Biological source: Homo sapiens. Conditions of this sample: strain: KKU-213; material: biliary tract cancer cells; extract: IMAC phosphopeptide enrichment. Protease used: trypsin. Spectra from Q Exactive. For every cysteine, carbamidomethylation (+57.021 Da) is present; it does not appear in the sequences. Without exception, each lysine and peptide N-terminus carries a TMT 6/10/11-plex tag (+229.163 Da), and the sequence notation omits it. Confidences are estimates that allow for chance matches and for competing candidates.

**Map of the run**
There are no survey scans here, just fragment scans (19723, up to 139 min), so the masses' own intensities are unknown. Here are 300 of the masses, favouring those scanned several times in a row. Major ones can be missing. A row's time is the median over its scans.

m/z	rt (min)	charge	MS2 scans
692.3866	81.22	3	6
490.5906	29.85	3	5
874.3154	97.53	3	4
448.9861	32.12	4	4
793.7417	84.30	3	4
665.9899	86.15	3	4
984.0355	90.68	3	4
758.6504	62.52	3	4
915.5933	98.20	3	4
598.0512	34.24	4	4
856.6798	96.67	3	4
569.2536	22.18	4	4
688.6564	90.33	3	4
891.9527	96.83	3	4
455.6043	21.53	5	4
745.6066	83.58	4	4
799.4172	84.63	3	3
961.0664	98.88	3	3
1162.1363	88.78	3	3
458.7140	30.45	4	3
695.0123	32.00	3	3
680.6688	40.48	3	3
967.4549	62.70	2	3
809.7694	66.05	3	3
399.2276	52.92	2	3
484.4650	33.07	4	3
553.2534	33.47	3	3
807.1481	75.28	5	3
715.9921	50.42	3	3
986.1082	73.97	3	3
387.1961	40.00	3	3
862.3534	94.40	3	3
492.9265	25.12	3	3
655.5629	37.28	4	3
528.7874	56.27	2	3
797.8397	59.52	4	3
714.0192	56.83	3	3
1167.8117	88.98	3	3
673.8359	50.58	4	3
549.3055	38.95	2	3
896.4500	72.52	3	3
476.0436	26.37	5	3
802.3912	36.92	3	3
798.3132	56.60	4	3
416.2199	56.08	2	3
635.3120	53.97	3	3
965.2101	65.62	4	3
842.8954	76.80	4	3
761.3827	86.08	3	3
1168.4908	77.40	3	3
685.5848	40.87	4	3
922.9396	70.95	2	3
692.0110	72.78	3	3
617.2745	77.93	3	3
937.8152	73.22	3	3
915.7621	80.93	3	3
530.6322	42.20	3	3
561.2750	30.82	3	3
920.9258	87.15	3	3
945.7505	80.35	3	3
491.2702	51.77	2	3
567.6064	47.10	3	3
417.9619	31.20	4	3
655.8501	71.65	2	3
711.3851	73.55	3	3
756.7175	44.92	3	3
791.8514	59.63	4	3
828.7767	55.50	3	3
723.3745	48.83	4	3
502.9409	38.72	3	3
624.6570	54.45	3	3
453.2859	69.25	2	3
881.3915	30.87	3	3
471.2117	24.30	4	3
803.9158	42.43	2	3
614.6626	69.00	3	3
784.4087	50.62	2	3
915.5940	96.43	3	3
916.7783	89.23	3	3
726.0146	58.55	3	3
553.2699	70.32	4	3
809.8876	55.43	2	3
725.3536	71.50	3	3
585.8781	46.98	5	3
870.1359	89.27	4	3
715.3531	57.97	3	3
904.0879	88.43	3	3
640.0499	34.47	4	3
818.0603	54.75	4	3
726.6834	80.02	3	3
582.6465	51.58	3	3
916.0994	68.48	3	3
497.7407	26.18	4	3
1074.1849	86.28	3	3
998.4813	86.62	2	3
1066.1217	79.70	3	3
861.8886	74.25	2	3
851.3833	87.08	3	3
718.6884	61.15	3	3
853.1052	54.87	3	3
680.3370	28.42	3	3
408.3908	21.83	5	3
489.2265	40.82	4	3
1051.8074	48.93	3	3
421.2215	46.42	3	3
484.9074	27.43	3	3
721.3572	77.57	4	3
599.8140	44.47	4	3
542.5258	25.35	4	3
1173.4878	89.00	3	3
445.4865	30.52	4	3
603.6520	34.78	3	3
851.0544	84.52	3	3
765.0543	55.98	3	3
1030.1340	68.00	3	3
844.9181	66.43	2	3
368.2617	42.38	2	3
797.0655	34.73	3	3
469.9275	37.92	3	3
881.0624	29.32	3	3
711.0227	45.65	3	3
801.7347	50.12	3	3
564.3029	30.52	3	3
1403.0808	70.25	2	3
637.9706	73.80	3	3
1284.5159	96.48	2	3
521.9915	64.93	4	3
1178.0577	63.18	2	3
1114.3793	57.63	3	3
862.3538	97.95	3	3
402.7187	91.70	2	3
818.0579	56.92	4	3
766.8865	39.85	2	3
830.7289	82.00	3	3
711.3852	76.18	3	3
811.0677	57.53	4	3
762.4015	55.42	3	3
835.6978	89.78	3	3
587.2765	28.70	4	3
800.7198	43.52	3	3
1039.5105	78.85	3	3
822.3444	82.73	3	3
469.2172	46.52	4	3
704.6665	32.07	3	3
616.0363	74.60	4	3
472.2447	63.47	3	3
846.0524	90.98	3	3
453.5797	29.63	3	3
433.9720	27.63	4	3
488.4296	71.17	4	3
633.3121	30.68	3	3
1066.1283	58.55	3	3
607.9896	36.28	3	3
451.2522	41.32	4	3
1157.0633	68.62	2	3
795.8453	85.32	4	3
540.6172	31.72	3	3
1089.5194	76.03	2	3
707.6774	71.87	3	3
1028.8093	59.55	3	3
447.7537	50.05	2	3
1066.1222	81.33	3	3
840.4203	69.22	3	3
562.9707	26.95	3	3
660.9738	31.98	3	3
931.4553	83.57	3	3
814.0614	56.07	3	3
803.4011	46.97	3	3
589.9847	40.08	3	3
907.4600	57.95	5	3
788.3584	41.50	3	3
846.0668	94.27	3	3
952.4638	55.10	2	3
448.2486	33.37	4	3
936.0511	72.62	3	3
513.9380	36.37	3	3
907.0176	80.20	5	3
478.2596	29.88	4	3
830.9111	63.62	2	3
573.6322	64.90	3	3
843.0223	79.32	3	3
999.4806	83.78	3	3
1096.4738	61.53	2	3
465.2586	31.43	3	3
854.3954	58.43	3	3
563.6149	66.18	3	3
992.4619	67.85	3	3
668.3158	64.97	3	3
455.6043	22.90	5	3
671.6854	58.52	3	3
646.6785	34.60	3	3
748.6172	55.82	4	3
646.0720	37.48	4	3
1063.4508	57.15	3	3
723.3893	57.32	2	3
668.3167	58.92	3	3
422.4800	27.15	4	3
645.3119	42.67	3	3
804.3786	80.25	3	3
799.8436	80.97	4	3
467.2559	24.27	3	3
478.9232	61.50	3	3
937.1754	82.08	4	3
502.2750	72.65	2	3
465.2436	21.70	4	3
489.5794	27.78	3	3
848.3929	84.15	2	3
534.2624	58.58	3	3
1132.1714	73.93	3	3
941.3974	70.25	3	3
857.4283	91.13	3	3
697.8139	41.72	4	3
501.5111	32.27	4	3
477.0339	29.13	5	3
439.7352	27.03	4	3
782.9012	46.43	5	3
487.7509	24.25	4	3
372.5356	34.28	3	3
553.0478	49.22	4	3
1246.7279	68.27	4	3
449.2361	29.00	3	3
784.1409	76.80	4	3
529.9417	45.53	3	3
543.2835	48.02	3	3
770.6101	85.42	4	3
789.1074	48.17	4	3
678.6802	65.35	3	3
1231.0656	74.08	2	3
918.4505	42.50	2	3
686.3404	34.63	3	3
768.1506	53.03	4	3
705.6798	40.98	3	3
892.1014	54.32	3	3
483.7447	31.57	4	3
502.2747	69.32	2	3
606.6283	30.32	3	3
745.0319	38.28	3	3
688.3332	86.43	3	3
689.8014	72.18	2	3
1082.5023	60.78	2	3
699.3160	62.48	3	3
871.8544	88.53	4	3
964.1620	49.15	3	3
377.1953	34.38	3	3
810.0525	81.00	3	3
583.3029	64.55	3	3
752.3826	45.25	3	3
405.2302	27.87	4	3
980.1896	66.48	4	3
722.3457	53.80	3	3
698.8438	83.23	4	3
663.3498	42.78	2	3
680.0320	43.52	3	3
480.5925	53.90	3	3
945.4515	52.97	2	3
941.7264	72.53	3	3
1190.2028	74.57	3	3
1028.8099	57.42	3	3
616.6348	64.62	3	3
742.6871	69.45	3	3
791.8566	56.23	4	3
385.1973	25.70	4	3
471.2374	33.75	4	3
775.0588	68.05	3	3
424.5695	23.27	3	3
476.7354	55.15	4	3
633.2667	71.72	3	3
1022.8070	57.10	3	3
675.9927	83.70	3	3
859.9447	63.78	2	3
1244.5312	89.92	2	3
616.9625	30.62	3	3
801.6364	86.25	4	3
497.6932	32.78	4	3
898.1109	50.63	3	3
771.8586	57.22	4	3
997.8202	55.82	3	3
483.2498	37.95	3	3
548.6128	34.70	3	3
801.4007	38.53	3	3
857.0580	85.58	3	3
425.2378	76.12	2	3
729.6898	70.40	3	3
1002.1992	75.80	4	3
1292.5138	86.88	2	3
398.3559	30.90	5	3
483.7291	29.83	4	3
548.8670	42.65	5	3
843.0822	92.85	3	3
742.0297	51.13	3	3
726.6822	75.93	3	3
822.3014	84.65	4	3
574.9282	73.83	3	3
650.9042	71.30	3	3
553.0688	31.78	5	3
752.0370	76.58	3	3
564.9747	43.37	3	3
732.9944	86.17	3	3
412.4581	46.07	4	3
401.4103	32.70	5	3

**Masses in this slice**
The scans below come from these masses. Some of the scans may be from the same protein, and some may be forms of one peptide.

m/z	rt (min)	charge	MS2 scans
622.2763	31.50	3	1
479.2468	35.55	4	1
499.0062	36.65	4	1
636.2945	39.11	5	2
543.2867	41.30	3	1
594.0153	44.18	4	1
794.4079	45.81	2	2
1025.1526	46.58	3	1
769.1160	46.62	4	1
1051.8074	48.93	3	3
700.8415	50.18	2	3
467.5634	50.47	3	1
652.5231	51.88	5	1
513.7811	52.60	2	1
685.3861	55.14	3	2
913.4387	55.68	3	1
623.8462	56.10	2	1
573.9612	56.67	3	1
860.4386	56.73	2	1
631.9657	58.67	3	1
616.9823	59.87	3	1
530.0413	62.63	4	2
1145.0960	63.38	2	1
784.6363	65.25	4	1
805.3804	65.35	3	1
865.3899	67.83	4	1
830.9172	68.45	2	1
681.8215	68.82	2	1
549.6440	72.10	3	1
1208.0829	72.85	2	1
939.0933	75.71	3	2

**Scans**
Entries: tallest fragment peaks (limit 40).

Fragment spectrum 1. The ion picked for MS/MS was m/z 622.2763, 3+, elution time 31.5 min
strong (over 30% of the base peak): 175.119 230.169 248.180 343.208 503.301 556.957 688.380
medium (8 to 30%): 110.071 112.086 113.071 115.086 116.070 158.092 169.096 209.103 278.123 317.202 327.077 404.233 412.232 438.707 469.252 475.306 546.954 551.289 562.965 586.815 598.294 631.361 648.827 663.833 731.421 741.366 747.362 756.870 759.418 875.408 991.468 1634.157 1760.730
Best match: SSVQGASS[Phospho]REGS[Phospho]PAR
Assignment confidence: weak
Alternative assignments: SSVQGAS[Phospho]SREGS[Phospho]PAR, weak
Same sequence; the site is what is uncertain.
Peak assignments for the leading candidate: 175.12 is y1, 343.21 is y3, 230.17 is whole tag, 503.30 is b3, 688.38 is b5, 404.23 is b2, 158.09 is y1-NH3, 469.25 is y5-H3PO4, 112.09 is imm(R-NH3), 759.42 is b6, 317.20 is b1, 631.36 is b4, 475.31 is a3, 598.29 is y6-H3PO4, 412.23 is y4-H3PO4, 731.42 is a6, 169.10 is internal PA

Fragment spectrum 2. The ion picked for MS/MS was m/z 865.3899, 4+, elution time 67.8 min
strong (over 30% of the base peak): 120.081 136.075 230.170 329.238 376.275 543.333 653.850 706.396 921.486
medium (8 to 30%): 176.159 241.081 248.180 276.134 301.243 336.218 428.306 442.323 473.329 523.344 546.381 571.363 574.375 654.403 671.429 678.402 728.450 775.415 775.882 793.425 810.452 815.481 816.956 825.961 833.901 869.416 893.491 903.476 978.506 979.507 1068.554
Best match: VVDYSQFQES[Phospho]DDADEDYGRDSGPPTK
Assignment confidence: very strong
Peak assignments: 543.33 is b3, 230.17 is whole tag, 120.08 is imm(F), 329.24 is b1, 376.28 is y1, 706.40 is b4, 921.49 is b6, 136.08 is imm(Y), 653.85 is y10++, 301.24 is a1, 574.38 is y3, 654.40 is y4-NH3, 793.43 is b5, 428.31 is b2, 775.42 is b5-H2O, 671.43 is y4, 775.88 is y12++, 893.49 is a6, 903.48 is b6-H2O, 336.22 is y4++, 815.48 is y6, 728.45 is y5, 678.40 is a4, 1068.55 is b7, 276.13 is internal QF

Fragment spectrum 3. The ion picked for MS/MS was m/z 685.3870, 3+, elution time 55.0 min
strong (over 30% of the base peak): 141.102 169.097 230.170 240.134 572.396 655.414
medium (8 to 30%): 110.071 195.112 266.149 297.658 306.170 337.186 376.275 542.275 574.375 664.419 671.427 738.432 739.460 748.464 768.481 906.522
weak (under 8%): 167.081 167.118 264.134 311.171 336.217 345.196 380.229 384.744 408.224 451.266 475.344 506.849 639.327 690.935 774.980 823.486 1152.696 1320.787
Best match: PSPPPSYHPPPPPTK
Assignment confidence: moderate
Peak assignments: 230.17 is whole tag, 376.28 is y1, 671.43 is y4, 574.38 is y3, 768.48 is y5, 110.07 is imm(H), 384.74 is y5++, 336.22 is y4++

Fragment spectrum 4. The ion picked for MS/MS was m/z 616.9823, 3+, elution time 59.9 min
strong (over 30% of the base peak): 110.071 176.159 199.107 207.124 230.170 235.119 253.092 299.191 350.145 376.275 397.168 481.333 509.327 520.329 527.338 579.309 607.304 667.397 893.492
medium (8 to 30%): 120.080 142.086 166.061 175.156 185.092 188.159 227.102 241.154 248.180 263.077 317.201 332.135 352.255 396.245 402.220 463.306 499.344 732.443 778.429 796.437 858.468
Best match: S[Phospho]PIPHDPEFGSK
Assignment confidence: very strong
Peak assignments: 230.17 is whole tag, 667.40 is y4, 235.12 is internal PH, 607.30 is b3, 520.33 is y3, 893.49 is y6, 579.31 is a3, 397.17 is b1, 207.12 is internal PH-CO, 350.15 is internal PHD, 110.07 is imm(H), 376.28 is y1, 253.09 is internal HD, 509.33 is b3-H3PO4, 199.11 is internal PE-CO, 227.10 is internal PE, 463.31 is y2, 796.44 is y5, 120.08 is imm(F), 778.43 is y5-H2O, 396.25 is b2-H3PO4, 858.47 is b6-H3PO4

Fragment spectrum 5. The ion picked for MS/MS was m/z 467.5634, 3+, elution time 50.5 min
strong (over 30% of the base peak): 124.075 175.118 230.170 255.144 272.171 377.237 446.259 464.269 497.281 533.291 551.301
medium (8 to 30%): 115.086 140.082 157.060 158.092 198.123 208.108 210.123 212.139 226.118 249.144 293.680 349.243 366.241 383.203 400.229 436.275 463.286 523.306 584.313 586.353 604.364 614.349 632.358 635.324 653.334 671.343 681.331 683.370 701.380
Best match: FSSVS[Phospho]SPQPR
Assignment confidence: weak
Alternative assignments: FSS[Phospho]VSSPQPR, weak; FSSVSS[Phospho]PQPR, very weak
Same sequence; the site is what is uncertain.
Peak assignments for the leading candidate: 497.28 is y4, 230.17 is whole tag, 272.17 is y2, 255.14 is y2-NH3, 377.24 is b1, 533.29 is b3-H2O, 551.30 is b3, 175.12 is y1, 464.27 is b2, 446.26 is b2-H2O, 226.12 is internal PQ, 349.24 is a1, 400.23 is y3, 584.31 is y5, 523.31 is a3, 249.14 is y4++, 383.20 is y3-NH3, 436.28 is a2, 158.09 is y1-NH3, 632.36 is b4-H2O, 653.33 is y6-H3PO4, 198.12 is internal PQ-CO

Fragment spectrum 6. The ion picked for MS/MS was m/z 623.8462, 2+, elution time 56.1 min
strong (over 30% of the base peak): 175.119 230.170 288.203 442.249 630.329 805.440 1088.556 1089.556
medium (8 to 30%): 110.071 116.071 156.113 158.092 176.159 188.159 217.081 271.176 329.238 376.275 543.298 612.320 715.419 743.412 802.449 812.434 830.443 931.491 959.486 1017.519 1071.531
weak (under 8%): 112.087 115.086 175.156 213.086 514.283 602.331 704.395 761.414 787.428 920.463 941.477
Best match: PDTSLSELR
Assignment confidence: very strong
Peak assignments: 230.17 is whole tag, 288.20 is y2, 175.12 is y1, 805.44 is y7, 442.25 is b2, 630.33 is b4, 830.44 is b6, 743.41 is b5, 959.49 is b7, 158.09 is y1-NH3, 271.18 is y2-NH3, 812.43 is b6-H2O, 543.30 is b3, 931.49 is a7, 715.42 is a5, 612.32 is b4-H2O, 217.08 is internal DT, 802.45 is a6, 704.40 is y6, 112.09 is imm(R-NH3), 920.46 is y8, 602.33 is a4, 787.43 is y7-H2O, 941.48 is b7-H2O

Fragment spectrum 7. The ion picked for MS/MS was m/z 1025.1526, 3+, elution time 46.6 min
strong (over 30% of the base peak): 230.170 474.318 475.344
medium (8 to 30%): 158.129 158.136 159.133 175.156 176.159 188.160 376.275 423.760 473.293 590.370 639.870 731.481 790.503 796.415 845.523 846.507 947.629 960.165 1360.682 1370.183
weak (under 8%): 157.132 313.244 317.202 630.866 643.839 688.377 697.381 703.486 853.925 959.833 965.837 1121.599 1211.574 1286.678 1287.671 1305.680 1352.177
Best match: SGKNS[Phospho]QEDS[Phospho]EDSEDKDVK
Assignment confidence: weak
Alternative assignments: SGKNS[Phospho]QEDSEDS[Phospho]EDKDVK, weak
Same sequence; the site is what is uncertain.
Peak assignments for the leading candidate: 230.17 is whole tag, 475.34 is y2, 474.32 is y4++, 376.28 is y1, 639.87 is y7++, 947.63 is y4, 590.37 is y3, 731.48 is b3, 796.42 is y10-H3PO4++, 845.52 is b4, 473.29 is internal DK, 703.49 is a3, 630.87 is y7-H2O++, 317.20 is b1, 643.84 is b8-H3PO4++, 697.38 is y8++, 688.38 is y8-H2O++, 853.93 is y11-H3PO4++, 1287.67 is b8-H3PO4 isotope, 1286.68 is b8-H3PO4

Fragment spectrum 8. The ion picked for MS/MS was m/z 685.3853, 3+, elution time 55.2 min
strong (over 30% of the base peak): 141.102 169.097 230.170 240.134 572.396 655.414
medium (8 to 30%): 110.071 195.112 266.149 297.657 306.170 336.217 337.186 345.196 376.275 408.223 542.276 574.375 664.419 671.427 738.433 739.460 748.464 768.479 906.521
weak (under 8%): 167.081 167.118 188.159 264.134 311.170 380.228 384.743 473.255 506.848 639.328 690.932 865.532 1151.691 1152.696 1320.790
Best match: PSPPPSYHPPPPPTK
Assignment confidence: strong
Peak assignments: 230.17 is whole tag, 376.28 is y1, 671.43 is y4, 768.48 is y5, 574.38 is y3, 110.07 is imm(H), 336.22 is y4++, 865.53 is y6, 384.74 is y5++

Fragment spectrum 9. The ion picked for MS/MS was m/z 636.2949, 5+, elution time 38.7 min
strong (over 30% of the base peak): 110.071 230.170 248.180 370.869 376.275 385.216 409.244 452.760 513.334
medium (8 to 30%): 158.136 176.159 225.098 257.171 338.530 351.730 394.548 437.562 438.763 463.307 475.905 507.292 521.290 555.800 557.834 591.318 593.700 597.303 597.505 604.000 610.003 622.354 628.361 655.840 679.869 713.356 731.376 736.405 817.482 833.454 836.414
Best match: KDDSHS[Phospho]AEDS[Phospho]EDEKEDHK
Assignment confidence: very strong
Peak assignments: 230.17 is whole tag, 110.07 is imm(H), 409.24 is b3++, 513.33 is y2, 376.28 is y1, 452.76 is b4++, 257.17 is y2++, 351.73 is b2++, 555.80 is b6-H3PO4++, 836.41 is y10-H3PO4++, 521.29 is b5++, 817.48 is b3, 713.36 is b9-H3PO4++, 655.84 is b8-H3PO4++, 679.87 is y7++, 591.32 is b7-H3PO4++, 225.10 is internal SH, 557.83 is y5++, 622.35 is y6++, 628.36 is y3, 731.38 is internal EDEK

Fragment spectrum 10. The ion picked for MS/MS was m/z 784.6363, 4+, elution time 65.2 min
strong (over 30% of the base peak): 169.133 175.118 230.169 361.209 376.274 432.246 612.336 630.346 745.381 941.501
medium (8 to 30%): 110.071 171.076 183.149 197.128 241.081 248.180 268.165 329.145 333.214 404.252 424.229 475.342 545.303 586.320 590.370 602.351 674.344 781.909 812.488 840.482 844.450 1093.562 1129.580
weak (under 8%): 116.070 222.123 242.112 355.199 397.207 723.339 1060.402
Best match: MAPTPIPTRS[Phospho]PSDSSTASTPVAEQIER
Assignment confidence: weak
Alternative assignments: MAPTPIPTRSPS[Phospho]DSSTASTPVAEQIER, very weak; MAPTPIPT[Phospho]RSPSDSSTASTPVAEQIER, very weak
Same sequence; the site is what is uncertain.
Peak assignments for the leading candidate: 941.50 is y8, 630.35 is b4, 432.25 is b2, 745.38 is y6, 612.34 is b4-H2O, 230.17 is whole tag, 175.12 is y1, 361.21 is b1, 169.13 is internal PV-CO, 844.45 is y7, 840.48 is b6, 545.30 is y4, 197.13 is internal PV, 674.34 is y5, 812.49 is a6, 781.91 is b13-H3PO4++, 333.21 is a1, 404.25 is a2, 329.15 is internal AEQ, 268.17 is internal PVA, 1129.58 is y10, 602.35 is a4, 397.21 is internal PVAE

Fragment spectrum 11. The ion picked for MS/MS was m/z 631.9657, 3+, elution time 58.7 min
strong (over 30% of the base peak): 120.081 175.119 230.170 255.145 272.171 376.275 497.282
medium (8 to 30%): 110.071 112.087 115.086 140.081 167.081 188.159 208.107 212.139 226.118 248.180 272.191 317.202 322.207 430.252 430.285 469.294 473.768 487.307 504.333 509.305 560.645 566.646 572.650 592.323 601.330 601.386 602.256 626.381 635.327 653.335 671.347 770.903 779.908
Best match: SLGRFS[Phospho]SVSS[Phospho]PQPR
Assignment confidence: moderate
Alternative assignments: SLGRFS[Phospho]SVS[Phospho]SPQPR, very weak; SLGRFSS[Phospho]VSS[Phospho]PQPR, very weak; SLGRFS[Phospho]S[Phospho]VSSPQPR, very weak
Same sequence; the site is what is uncertain.
Peak assignments for the leading candidate: 230.17 is whole tag, 255.15 is y2-NH3, 497.28 is y4, 272.17 is y2, 175.12 is y1, 120.08 is imm(F), 322.21 is b4++, 430.25 is b6-H3PO4++, 626.38 is b4-NH3, 487.31 is b3, 112.09 is imm(R-NH3), 430.29 is b2, 317.20 is b1, 653.34 is y6-H3PO4, 469.29 is b3-H2O, 473.77 is b7-H3PO4++

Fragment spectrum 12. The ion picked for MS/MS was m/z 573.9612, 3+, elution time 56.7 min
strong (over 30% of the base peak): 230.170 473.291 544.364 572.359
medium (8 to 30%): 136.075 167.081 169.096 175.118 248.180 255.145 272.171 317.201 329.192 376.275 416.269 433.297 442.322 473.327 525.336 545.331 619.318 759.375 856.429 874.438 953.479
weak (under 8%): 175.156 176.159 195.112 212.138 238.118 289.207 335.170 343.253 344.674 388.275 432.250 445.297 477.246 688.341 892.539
Best match: SVGVPPPAS[Phospho]PSYPR
Assignment confidence: very strong
Peak assignments: 473.29 is b3, 572.36 is b4, 230.17 is whole tag, 544.36 is a4, 856.43 is y8-H3PO4, 619.32 is y5, 317.20 is b1, 175.12 is y1, 953.48 is y9-H3PO4, 759.38 is y7-H3PO4, 255.15 is y2-NH3, 416.27 is b2, 136.08 is imm(Y), 272.17 is y2, 169.10 is internal PA, 289.21 is a1, 688.34 is y6-H3PO4, 477.25 is y9-H3PO4++, 388.28 is a2, 195.11 is internal PP, 344.67 is y6-H3PO4++, 445.30 is a3

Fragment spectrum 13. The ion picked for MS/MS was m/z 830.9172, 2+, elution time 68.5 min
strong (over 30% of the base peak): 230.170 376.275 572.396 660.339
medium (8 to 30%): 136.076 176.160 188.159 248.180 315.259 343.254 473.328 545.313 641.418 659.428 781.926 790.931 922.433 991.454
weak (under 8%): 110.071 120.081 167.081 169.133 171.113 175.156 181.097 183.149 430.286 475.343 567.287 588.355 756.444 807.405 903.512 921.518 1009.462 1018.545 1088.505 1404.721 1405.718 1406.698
Best match: LSDDFDS[Phospho]PVK
Assignment confidence: very strong
Peak assignments: 230.17 is whole tag, 376.28 is y1, 660.34 is b4, 572.40 is y3, 545.31 is b3, 922.43 is b6, 781.93 is parent-H3PO4++, 343.25 is b1, 315.26 is a1, 641.42 is y4-H3PO4, 991.45 is b7-H3PO4, 430.29 is b2, 756.44 is y5-H3PO4, 120.08 is imm(F), 807.41 is b5, 903.51 is y6-H3PO4, 1088.51 is b8-H3PO4, 475.34 is y2, 1018.55 is y7-H3PO4, 567.29 is y8-H3PO4++

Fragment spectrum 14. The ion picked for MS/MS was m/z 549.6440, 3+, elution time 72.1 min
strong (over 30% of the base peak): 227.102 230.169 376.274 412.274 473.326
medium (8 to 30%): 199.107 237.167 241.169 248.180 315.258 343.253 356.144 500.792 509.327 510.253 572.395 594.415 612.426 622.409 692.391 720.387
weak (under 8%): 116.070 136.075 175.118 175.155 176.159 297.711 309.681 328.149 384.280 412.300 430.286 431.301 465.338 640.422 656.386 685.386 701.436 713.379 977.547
Best match: LS[Phospho]PIPEEVPK
Assignment confidence: very strong
Peak assignments: 473.33 is y2, 412.27 is b2-H3PO4, 230.17 is whole tag, 227.10 is internal PE, 376.27 is y1, 356.14 is internal PEE, 199.11 is internal PE-CO, 692.39 is a4, 720.39 is b4, 622.41 is b4-H3PO4, 237.17 is y2++, 509.33 is b3-H3PO4, 510.25 is b2, 315.26 is a1, 343.25 is b1, 572.40 is y3, 977.55 is b7-H3PO4, 701.44 is y4

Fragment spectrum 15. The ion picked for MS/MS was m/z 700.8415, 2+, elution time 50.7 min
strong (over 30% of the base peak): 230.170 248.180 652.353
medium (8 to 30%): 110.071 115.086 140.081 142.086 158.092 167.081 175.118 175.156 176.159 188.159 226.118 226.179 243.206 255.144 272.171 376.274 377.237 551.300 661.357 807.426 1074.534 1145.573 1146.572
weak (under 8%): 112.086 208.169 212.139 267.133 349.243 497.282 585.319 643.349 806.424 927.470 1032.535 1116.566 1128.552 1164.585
Best match: FSSVSS[Phospho]PQPR
Assignment confidence: moderate
Alternative assignments: FSSVS[Phospho]SPQPR, very weak
Same sequence; the site is what is uncertain.
Peak assignments for the leading candidate: 230.17 is whole tag, 255.14 is y2-NH3, 175.12 is y1, 272.17 is y2, 551.30 is b3, 377.24 is b1, 158.09 is y1-NH3, 349.24 is a1, 497.28 is y4, 806.42 is b6-H3PO4, 112.09 is imm(R-NH3)

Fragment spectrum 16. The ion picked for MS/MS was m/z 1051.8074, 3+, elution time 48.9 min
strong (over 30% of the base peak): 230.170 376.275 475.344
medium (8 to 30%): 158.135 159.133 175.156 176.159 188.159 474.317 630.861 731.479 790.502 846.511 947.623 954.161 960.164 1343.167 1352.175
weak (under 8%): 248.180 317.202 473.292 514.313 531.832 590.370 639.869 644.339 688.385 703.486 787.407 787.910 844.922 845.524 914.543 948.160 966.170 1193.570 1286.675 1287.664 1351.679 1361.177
Best match: SGKNS[Phospho]QEDS[Phospho]EDS[Phospho]EDKDVK
Assignment confidence: strong
Peak assignments: 230.17 is whole tag, 475.34 is y2, 376.28 is y1, 474.32 is y4++, 947.62 is y4, 731.48 is b3, 630.86 is y7-H3PO4++, 1286.68 is b8-H3PO4, 845.52 is b4, 590.37 is y3, 703.49 is a3, 317.20 is b1, 914.54 is b5-H3PO4, 531.83 is y5++

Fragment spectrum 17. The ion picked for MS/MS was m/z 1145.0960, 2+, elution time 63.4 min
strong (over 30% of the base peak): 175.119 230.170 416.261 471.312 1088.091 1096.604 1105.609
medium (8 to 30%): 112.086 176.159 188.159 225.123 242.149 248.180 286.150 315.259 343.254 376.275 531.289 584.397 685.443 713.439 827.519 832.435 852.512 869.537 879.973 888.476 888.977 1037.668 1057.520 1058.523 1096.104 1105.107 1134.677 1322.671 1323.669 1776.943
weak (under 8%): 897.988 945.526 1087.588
Best match: LQLERPVS[Phospho]PETQADLQR
Assignment confidence: very strong
Peak assignments: 416.26 is y3, 230.17 is whole tag, 175.12 is y1, 471.31 is b2, 343.25 is b1, 1058.52 is y9 isotope, 1057.52 is y9, 1134.68 is b8-H3PO4, 713.44 is b4, 852.51 is b5-NH3, 315.26 is a1, 1323.67 is y12-H3PO4 isotope, 112.09 is imm(R-NH3), 869.54 is b5, 584.40 is b3, 1322.67 is y12-H3PO4, 242.15 is internal QL, 286.15 is y2-NH3, 531.29 is y4, 1096.10 is parent-H3PO4++, 888.48 is b14-H3PO4++, 685.44 is a4

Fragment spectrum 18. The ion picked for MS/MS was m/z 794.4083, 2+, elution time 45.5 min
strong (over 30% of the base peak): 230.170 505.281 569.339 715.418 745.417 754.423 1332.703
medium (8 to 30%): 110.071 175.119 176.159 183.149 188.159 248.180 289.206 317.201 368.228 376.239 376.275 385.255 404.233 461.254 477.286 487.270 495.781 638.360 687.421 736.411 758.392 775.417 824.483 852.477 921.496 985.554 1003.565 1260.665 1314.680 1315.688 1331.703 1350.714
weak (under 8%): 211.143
Best match: SSTPLHS[Phospho]PSPIR
Assignment confidence: very strong
Peak assignments: 230.17 is whole tag, 745.42 is parent-H3PO4++, 569.34 is y5, 715.42 is b5, 505.28 is b3, 985.55 is y9-H3PO4, 175.12 is y1, 110.07 is imm(H), 404.23 is b2, 687.42 is a5, 477.29 is a3, 368.23 is y3-NH3, 317.20 is b1, 921.50 is b7-H3PO4, 775.42 is y7-H3PO4, 638.36 is y6-H3PO4, 376.24 is a2, 461.25 is b7-H3PO4++, 183.15 is internal PL-CO, 385.26 is y3, 487.27 is b3-H2O, 852.48 is b6, 289.21 is a1, 824.48 is a6, 211.14 is internal PL

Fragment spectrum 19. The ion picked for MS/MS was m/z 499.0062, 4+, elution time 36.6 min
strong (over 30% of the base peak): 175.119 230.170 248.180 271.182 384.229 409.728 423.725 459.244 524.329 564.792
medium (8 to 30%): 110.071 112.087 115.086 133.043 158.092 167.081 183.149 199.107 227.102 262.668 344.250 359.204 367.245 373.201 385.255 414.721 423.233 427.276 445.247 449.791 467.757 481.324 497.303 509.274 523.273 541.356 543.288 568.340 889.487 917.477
Best match: RQACTAQT[Phospho]PEPLRR
Assignment confidence: very strong
Peak assignments: 175.12 is y1, 271.18 is y4++, 524.33 is y4-NH3, 459.24 is b6++, 230.17 is whole tag, 564.79 is b8-H3PO4++, 423.73 is b5++, 384.23 is y6++, 523.27 is b7++, 199.11 is internal PE-CO, 541.36 is y4, 112.09 is imm(R-NH3), 497.30 is b2-NH3, 568.34 is b3-NH3, 227.10 is internal PE, 133.04 is imm(C(cam)), 427.28 is y3-NH3, 889.49 is a6, 373.20 is b4++, 917.48 is b6, 158.09 is y1-NH3, 367.25 is internal PLR, 414.72 is b5-H2O++, 262.67 is y4-NH3++

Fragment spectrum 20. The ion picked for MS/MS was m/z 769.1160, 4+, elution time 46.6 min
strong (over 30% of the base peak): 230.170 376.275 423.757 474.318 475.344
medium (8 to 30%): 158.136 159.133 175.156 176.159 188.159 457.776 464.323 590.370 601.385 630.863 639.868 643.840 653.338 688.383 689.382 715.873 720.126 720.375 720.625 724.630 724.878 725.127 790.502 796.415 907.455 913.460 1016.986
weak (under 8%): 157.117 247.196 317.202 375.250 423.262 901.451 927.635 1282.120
Compared with scan 16, the neutral mass is about 79.97 Da lighter. Recurring here: scan 16's b1, y1, y2, y3 and y4++.
Best match: SGKNS[Phospho]QEDSEDS[Phospho]EDKDVK
Assignment confidence: moderate
Alternative assignments: SGKNS[Phospho]QEDS[Phospho]EDSEDKDVK, very weak
Same sequence; the site is what is uncertain.
Peak assignments for the leading candidate: 230.17 is whole tag, 475.34 is y2, 474.32 is y4++, 376.28 is y1, 590.37 is y3, 643.84 is b8-H3PO4++, 457.78 is b5-H3PO4++, 688.38 is y8-H3PO4++, 796.42 is y10-H3PO4++, 630.86 is y7-H3PO4++, 317.20 is b1, 423.26 is b4++

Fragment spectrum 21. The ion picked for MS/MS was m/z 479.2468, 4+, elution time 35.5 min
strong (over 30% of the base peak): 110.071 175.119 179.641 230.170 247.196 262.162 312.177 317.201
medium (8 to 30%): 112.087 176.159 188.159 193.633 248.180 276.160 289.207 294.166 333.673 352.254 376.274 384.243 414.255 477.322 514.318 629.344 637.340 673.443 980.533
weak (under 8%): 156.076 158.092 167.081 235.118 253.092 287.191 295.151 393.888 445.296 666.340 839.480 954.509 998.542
Best match: SPHDSKS[Phospho]PLDHR
Assignment confidence: moderate
Alternative assignments: SPHDS[Phospho]KSPLDHR, very weak
Same sequence; the site is what is uncertain.
Peak assignments for the leading candidate: 110.07 is imm(H), 312.18 is y2, 230.17 is whole tag, 317.20 is b1, 175.12 is y1, 333.67 is b4++, 112.09 is imm(R-NH3), 276.16 is b3++, 289.21 is a1, 637.34 is y5, 414.26 is b2, 294.17 is y2-H2O, 295.15 is y2-NH3, 666.34 is b4, 253.09 is internal HD, 158.09 is y1-NH3, 235.12 is internal PH, 445.30 is internal SK

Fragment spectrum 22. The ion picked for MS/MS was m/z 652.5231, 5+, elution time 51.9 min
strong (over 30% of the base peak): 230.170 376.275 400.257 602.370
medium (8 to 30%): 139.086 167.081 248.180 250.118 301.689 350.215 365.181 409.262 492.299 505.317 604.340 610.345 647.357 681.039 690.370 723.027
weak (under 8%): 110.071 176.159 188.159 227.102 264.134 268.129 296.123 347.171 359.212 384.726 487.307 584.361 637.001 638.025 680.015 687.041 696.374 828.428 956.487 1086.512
Best match: EKT[Phospho]PSPKEEDEEPES[Phospho]PPEK
Assignment confidence: weak
Alternative assignments: EKTPS[Phospho]PKEEDEEPES[Phospho]PPEK, weak
Same sequence; the site is what is uncertain.
Peak assignments for the leading candidate: 602.37 is y3, 230.17 is whole tag, 376.28 is y1, 400.26 is b3-H3PO4++, 505.32 is y2, 492.30 is b5-H3PO4++, 350.22 is y4++, 723.03 is b12+++, 301.69 is y3++, 487.31 is y2-H2O, 828.43 is internal PKEED, 637.00 is b10+++, 384.73 is y5-H3PO4++, 680.02 is b11+++, 359.21 is b1, 227.10 is internal EP, 584.36 is y3-H2O

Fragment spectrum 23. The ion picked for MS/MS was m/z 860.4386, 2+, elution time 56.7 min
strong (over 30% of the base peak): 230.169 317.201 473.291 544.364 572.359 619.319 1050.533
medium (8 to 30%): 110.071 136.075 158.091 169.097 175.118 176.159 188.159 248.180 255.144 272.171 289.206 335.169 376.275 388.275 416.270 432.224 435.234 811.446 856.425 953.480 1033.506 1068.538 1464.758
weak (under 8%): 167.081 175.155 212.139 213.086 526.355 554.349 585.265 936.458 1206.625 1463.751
The same neutral mass as scan 12, in a different charge state and at about the same time. Shared peaks include that scan's b1, b2, b3, b4, y1, y2 and y5.
Best match: SVGVPPPAS[Phospho]PSYPR
Assignment confidence: very strong
Peak assignments: 473.29 is b3, 230.17 is whole tag, 1050.53 is y10-H3PO4, 572.36 is b4, 544.36 is a4, 619.32 is y5, 317.20 is b1, 416.27 is b2, 272.17 is y2, 856.43 is y8-H3PO4, 289.21 is a1, 255.14 is y2-NH3, 953.48 is y9-H3PO4, 175.12 is y1, 136.08 is imm(Y), 811.45 is parent-H3PO4++, 388.28 is a2, 169.10 is internal PA, 435.23 is y3, 158.09 is y1-NH3, 1206.63 is y12-H3PO4, 554.35 is b4-H2O

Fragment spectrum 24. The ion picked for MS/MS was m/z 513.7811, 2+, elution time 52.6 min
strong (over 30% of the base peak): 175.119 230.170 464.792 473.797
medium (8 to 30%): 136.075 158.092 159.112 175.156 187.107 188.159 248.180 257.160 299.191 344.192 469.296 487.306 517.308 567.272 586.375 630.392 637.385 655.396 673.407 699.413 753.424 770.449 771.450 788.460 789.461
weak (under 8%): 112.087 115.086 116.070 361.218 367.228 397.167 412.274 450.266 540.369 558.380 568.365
Best match: S[Phospho]LGVSVR
Assignment confidence: very strong
Peak assignments: 175.12 is y1, 230.17 is whole tag, 464.79 is parent-H3PO4++, 655.40 is b5-H3PO4, 158.09 is y1-NH3, 517.31 is y5, 469.30 is b3-H3PO4, 630.39 is y6, 344.19 is y3-NH3, 567.27 is b3, 257.16 is y2-NH3, 412.27 is b2-H3PO4, 568.37 is b4-H3PO4, 112.09 is imm(R-NH3), 361.22 is y3, 397.17 is b1

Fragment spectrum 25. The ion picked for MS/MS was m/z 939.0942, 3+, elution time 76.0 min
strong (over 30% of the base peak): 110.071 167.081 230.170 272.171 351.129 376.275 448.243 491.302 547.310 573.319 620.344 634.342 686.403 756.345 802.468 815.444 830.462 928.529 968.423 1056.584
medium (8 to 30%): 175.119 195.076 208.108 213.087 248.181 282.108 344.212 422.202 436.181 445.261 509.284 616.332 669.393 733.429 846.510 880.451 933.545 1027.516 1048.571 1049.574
Best match: SMVSPVPS[Phospho]PTGTISVPNSCPAS[Phospho]PR at M+1
Assignment confidence: weak
Alternative assignments: SMVSPVPSPTGTIS[Phospho]VPNSCPAS[Phospho]PR at M+1, very weak
Same sequence; the site is what is uncertain.
Peak assignments for the leading candidate: 230.17 is whole tag, 830.46 is b6, 634.34 is b4, 272.17 is y2, 802.47 is a6, 756.35 is y7-H3PO4, 448.24 is b2, 547.31 is b3, 175.12 is y1, 616.33 is b4-H2O, 509.28 is y5-H3PO4

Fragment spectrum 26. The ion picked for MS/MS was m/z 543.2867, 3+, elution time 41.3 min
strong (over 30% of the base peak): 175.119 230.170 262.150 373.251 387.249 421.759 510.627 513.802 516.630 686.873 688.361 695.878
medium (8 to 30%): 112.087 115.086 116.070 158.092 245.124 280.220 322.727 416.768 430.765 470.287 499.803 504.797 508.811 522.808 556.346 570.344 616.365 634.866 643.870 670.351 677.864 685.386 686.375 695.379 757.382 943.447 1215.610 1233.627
Best match: KGES[Phospho]PSLESR
Assignment confidence: very strong
Peak assignments: 262.15 is y2, 421.76 is b4-H3PO4++, 688.36 is y6, 230.17 is whole tag, 175.12 is y1, 387.25 is b3++, 513.80 is b6-H3PO4++, 510.63 is parent-H3PO4+++, 158.09 is y1-NH3, 245.12 is y2-NH3, 943.45 is y9-H3PO4, 570.34 is b7-H3PO4++, 634.87 is b8-H3PO4++, 670.35 is y6-H2O, 112.09 is imm(R-NH3), 757.38 is y7-H3PO4, 322.73 is b2++, 470.29 is b5-H3PO4++

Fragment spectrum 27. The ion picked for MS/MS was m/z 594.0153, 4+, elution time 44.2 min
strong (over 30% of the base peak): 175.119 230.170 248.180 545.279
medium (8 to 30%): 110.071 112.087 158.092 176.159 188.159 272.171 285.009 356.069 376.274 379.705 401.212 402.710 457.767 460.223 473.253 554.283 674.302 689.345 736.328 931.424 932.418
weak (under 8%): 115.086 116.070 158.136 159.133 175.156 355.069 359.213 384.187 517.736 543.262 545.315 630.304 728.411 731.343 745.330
Best match: no reliable match

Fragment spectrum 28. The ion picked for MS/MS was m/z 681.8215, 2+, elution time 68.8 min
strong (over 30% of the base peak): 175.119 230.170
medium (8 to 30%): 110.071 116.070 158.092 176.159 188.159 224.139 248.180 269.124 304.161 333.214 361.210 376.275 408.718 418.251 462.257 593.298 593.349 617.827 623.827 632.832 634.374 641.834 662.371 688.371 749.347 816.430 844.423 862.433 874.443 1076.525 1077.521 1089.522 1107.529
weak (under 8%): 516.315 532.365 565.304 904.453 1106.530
Best match: MTMSS[Phospho]LVER
Assignment confidence: moderate
Alternative assignments: MTMS[Phospho]SLVER, very weak
Same sequence; the site is what is uncertain.
Peak assignments for the leading candidate: 230.17 is whole tag, 175.12 is y1, 632.83 is parent-H3PO4++, 593.30 is b3, 462.26 is b2, 361.21 is b1, 749.35 is b5-H3PO4, 158.09 is y1-NH3, 862.43 is b6-H3PO4, 333.21 is a1, 304.16 is y2, 904.45 is y8-H3PO4, 516.32 is y4, 565.30 is a3

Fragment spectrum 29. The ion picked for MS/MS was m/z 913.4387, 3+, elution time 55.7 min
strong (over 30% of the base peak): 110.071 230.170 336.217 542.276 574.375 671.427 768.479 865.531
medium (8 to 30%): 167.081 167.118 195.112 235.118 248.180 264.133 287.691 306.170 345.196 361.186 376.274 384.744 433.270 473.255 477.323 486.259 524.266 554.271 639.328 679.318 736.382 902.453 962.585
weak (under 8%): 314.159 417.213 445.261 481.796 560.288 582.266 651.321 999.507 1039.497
Against scan 8, the neutral mass is about 684.16 Da heavier. The peaks in common include that scan's y1, y3, y4, y4++, y5, y5++ and y6.
Best match: DQS[Phospho]PPPS[Phospho]PPPSYHPPPPPTK
Assignment confidence: weak
Alternative assignments: DQS[Phospho]PPPSPPPS[Phospho]YHPPPPPTK, very weak; DQSPPPS[Phospho]PPPS[Phospho]YHPPPPPTK, very weak; DQS[Phospho]PPPSPPPSY[Phospho]HPPPPPTK, very weak
Same sequence; the site is what is uncertain.
Peak assignments for the leading candidate: 671.43 is y4, 768.48 is y5, 542.28 is b3-H3PO4, 574.38 is y3, 110.07 is imm(H), 865.53 is y6, 230.17 is whole tag, 336.22 is y4++, 345.20 is b1, 195.11 is internal PP, 639.33 is b4-H3PO4, 384.74 is y5++, 376.27 is y1, 962.59 is y7, 433.27 is y6++, 473.26 is b2, 167.12 is internal PP-CO, 287.69 is y3++, 679.32 is internal PPPSYH, 736.38 is b5-H3PO4, 477.32 is y2, 235.12 is internal HP, 582.27 is internal PPSYH, 445.26 is a2, 481.80 is y7++

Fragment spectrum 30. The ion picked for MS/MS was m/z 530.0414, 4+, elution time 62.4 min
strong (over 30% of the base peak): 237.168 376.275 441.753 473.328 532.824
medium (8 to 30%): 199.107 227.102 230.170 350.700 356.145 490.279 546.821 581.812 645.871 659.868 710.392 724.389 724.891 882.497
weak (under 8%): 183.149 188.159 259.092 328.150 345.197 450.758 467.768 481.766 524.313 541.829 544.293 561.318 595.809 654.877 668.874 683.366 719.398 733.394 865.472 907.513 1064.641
Relative to scan 14, the neutral mass is about 470.23 Da heavier. Recurring here: scan 14's y1, y2 and y2++.
Best match: DAQRLS[Phospho]PIPEEVPK
Assignment confidence: very strong
Peak assignments: 473.33 is y2, 376.28 is y1, 441.75 is b6-H3PO4++, 237.17 is y2++, 230.17 is whole tag, 227.10 is internal PE, 659.87 is b10-H3PO4++, 350.70 is b4++, 356.15 is internal PEE, 546.82 is b8-H3PO4++, 199.11 is internal PE-CO, 490.28 is b7-H3PO4++, 724.89 is b11-H3PO4++ isotope, 882.50 is b6-H3PO4, 724.39 is b11-H3PO4++, 595.81 is b8++, 345.20 is b1, 683.37 is b4-NH3, 544.29 is b3, 259.09 is internal EE

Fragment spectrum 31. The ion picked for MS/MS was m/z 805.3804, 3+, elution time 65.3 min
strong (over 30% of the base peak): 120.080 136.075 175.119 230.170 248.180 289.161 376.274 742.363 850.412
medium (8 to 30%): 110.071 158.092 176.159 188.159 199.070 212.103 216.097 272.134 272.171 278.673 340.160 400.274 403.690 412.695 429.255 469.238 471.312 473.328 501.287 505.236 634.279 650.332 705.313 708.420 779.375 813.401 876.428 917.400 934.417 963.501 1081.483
Best match: RS[Phospho]TSTLYSQFQTAESENR
Assignment confidence: weak
Alternative assignments: RST[Phospho]STLYSQFQTAESENR, weak; RSTS[Phospho]TLYSQFQTAESENR, very weak
Same sequence; the site is what is uncertain.
Peak assignments for the leading candidate: 230.17 is whole tag, 136.08 is imm(Y), 120.08 is imm(F), 175.12 is y1, 289.16 is y2, 705.31 is y6, 505.24 is y4, 1081.48 is y9, 272.13 is y2-NH3, 934.42 is y8, 412.70 is b5-H2O++, 158.09 is y1-NH3, 917.40 is y8-NH3, 634.28 is y5, 429.26 is b6-H3PO4++, 469.24 is b6-H2O++, 278.67 is b3-H3PO4++, 216.10 is internal SQ

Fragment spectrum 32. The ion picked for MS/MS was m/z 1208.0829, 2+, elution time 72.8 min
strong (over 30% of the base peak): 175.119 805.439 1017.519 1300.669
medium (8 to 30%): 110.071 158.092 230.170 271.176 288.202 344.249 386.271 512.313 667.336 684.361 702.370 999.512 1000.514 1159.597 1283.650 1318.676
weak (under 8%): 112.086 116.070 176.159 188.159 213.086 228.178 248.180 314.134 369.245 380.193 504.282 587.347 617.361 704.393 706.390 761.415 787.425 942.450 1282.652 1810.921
Best match: RGSGDTS[Phospho]SLIDPDTSLSELR
Assignment confidence: weak
Alternative assignments: RGSGDTSS[Phospho]LIDPDTSLSELR, very weak; RGSGDT[Phospho]SSLIDPDTSLSELR, very weak
Same sequence; the site is what is uncertain.
Peak assignments for the leading candidate: 1017.52 is y9, 805.44 is y7, 175.12 is y1, 1300.67 is b11-H3PO4, 230.17 is whole tag, 288.20 is y2, 684.36 is b5-H2O, 702.37 is b5, 512.31 is b3-H2O, 386.27 is b1, 1000.51 is y9-H2O isotope, 999.51 is y9-H2O, 158.09 is y1-NH3, 271.18 is y2-NH3, 112.09 is imm(R-NH3), 787.43 is y7-H2O, 617.36 is y5, 213.09 is internal DP, 314.13 is internal PDT, 587.35 is b4, 704.39 is y6

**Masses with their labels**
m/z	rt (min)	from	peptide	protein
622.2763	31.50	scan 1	SSVQGASS[Phospho]REGS[Phospho]PAR (site uncertain)	BAG3
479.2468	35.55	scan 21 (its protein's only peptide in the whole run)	SPHDSKS[Phospho]PLDHR (site uncertain)	CHD2 (rests on one peptide)
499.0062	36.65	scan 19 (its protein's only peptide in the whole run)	RQACTAQT[Phospho]PEPLRR	IQGAP3 (rests on one peptide)
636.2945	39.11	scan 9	KDDSHS[Phospho]AEDS[Phospho]EDEKEDHK	NUCKS1
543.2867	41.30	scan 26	KGES[Phospho]PSLESR	PHC3
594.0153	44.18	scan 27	unlabelled	-
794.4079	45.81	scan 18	SSTPLHS[Phospho]PSPIR	BAG3
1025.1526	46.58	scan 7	SGKNS[Phospho]QEDS[Phospho]EDSEDKDVK (site uncertain)	NUCKS1
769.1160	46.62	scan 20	SGKNS[Phospho]QEDSEDS[Phospho]EDKDVK (site uncertain)	NUCKS1
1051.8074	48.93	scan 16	SGKNS[Phospho]QEDS[Phospho]EDS[Phospho]EDKDVK	NUCKS1
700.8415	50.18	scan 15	FSSVSS[Phospho]PQPR (site uncertain)	NHSL3
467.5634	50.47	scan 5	FSSVS[Phospho]SPQPR (site uncertain)	NHSL3
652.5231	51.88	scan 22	EKT[Phospho]PSPKEEDEEPES[Phospho]PPEK (site uncertain)	NUCKS1
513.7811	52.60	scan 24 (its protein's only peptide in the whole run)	S[Phospho]LGVSVR	OVOL2 (rests on one peptide)
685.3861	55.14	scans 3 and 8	PSPPPSYHPPPPPTK	NHSL3
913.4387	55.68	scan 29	DQS[Phospho]PPPS[Phospho]PPPSYHPPPPPTK (site uncertain)	NHSL3
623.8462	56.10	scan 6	PDTSLSELR	LRRFIP2
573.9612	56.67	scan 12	SVGVPPPAS[Phospho]PSYPR	NHSL3
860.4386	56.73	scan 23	SVGVPPPAS[Phospho]PSYPR	NHSL3
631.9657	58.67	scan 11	SLGRFS[Phospho]SVSS[Phospho]PQPR (site uncertain)	NHSL3
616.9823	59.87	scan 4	S[Phospho]PIPHDPEFGSK	FOXK1
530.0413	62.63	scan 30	DAQRLS[Phospho]PIPEEVPK	RSF1
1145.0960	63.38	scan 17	LQLERPVS[Phospho]PETQADLQR	NHSL3
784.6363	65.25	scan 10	MAPTPIPTRS[Phospho]PSDSSTASTPVAEQIER (site uncertain)	DBN1
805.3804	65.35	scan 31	RS[Phospho]TSTLYSQFQTAESENR (site uncertain)	SBF1
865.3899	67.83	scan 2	VVDYSQFQES[Phospho]DDADEDYGRDSGPPTK	NUCKS1
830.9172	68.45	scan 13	LSDDFDS[Phospho]PVK	RSF1
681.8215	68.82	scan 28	MTMSS[Phospho]LVER (site uncertain)	SBF1
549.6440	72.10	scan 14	LS[Phospho]PIPEEVPK	RSF1
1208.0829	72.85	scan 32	RGSGDTS[Phospho]SLIDPDTSLSELR (site uncertain)	LRRFIP2
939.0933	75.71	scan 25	SMVSPVPS[Phospho]PTGTISVPNSCPAS[Phospho]PR at M+1 (uncertain)	FOXK1, if the peptide is right

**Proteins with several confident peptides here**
- Scans 1 and 18: 2 peptides of BAG family molecular chaperone regulator 3 (BAG3, O95817). These scans cover residues 268-294 of its 575 residues.
- Scans 2, 7, 9, 16, 20 and 22: 4 peptides of Nuclear ubiquitous casein and cyclin-dependent kinase substrate 1 (NUCKS1, Q9H1E3). These scans cover residues 10-35, 50-67, 70-87 and 200-218 of its 243 residues.
- Scans 5, 8, 11, 12, 15, 17, 23 and 29: 6 peptides of NHS-like protein 3 (NHSL3, Q9P206). These scans cover residues 333-346, 667-686, 922-938 and 971-984 of its 1035 residues. Scan 3 may belong here too.
- Scans 6 and 32: 2 peptides of Leucine-rich repeat flightless-interacting protein 2 (LRRFIP2, Q9Y608). These scans cover residues 326-345 of its 721 residues.
- Scans 13, 14 and 30: 3 peptides of Remodeling and spacing factor 1 (RSF1, Q96T23). These scans cover residues 391-400 and 599-612 of its 1441 residues.
- Scans 28 and 31: 2 peptides of Myotubularin-related protein 5 (SBF1, O95248). These scans cover residues 1117-1125 and 1746-1763 of its 1868 residues.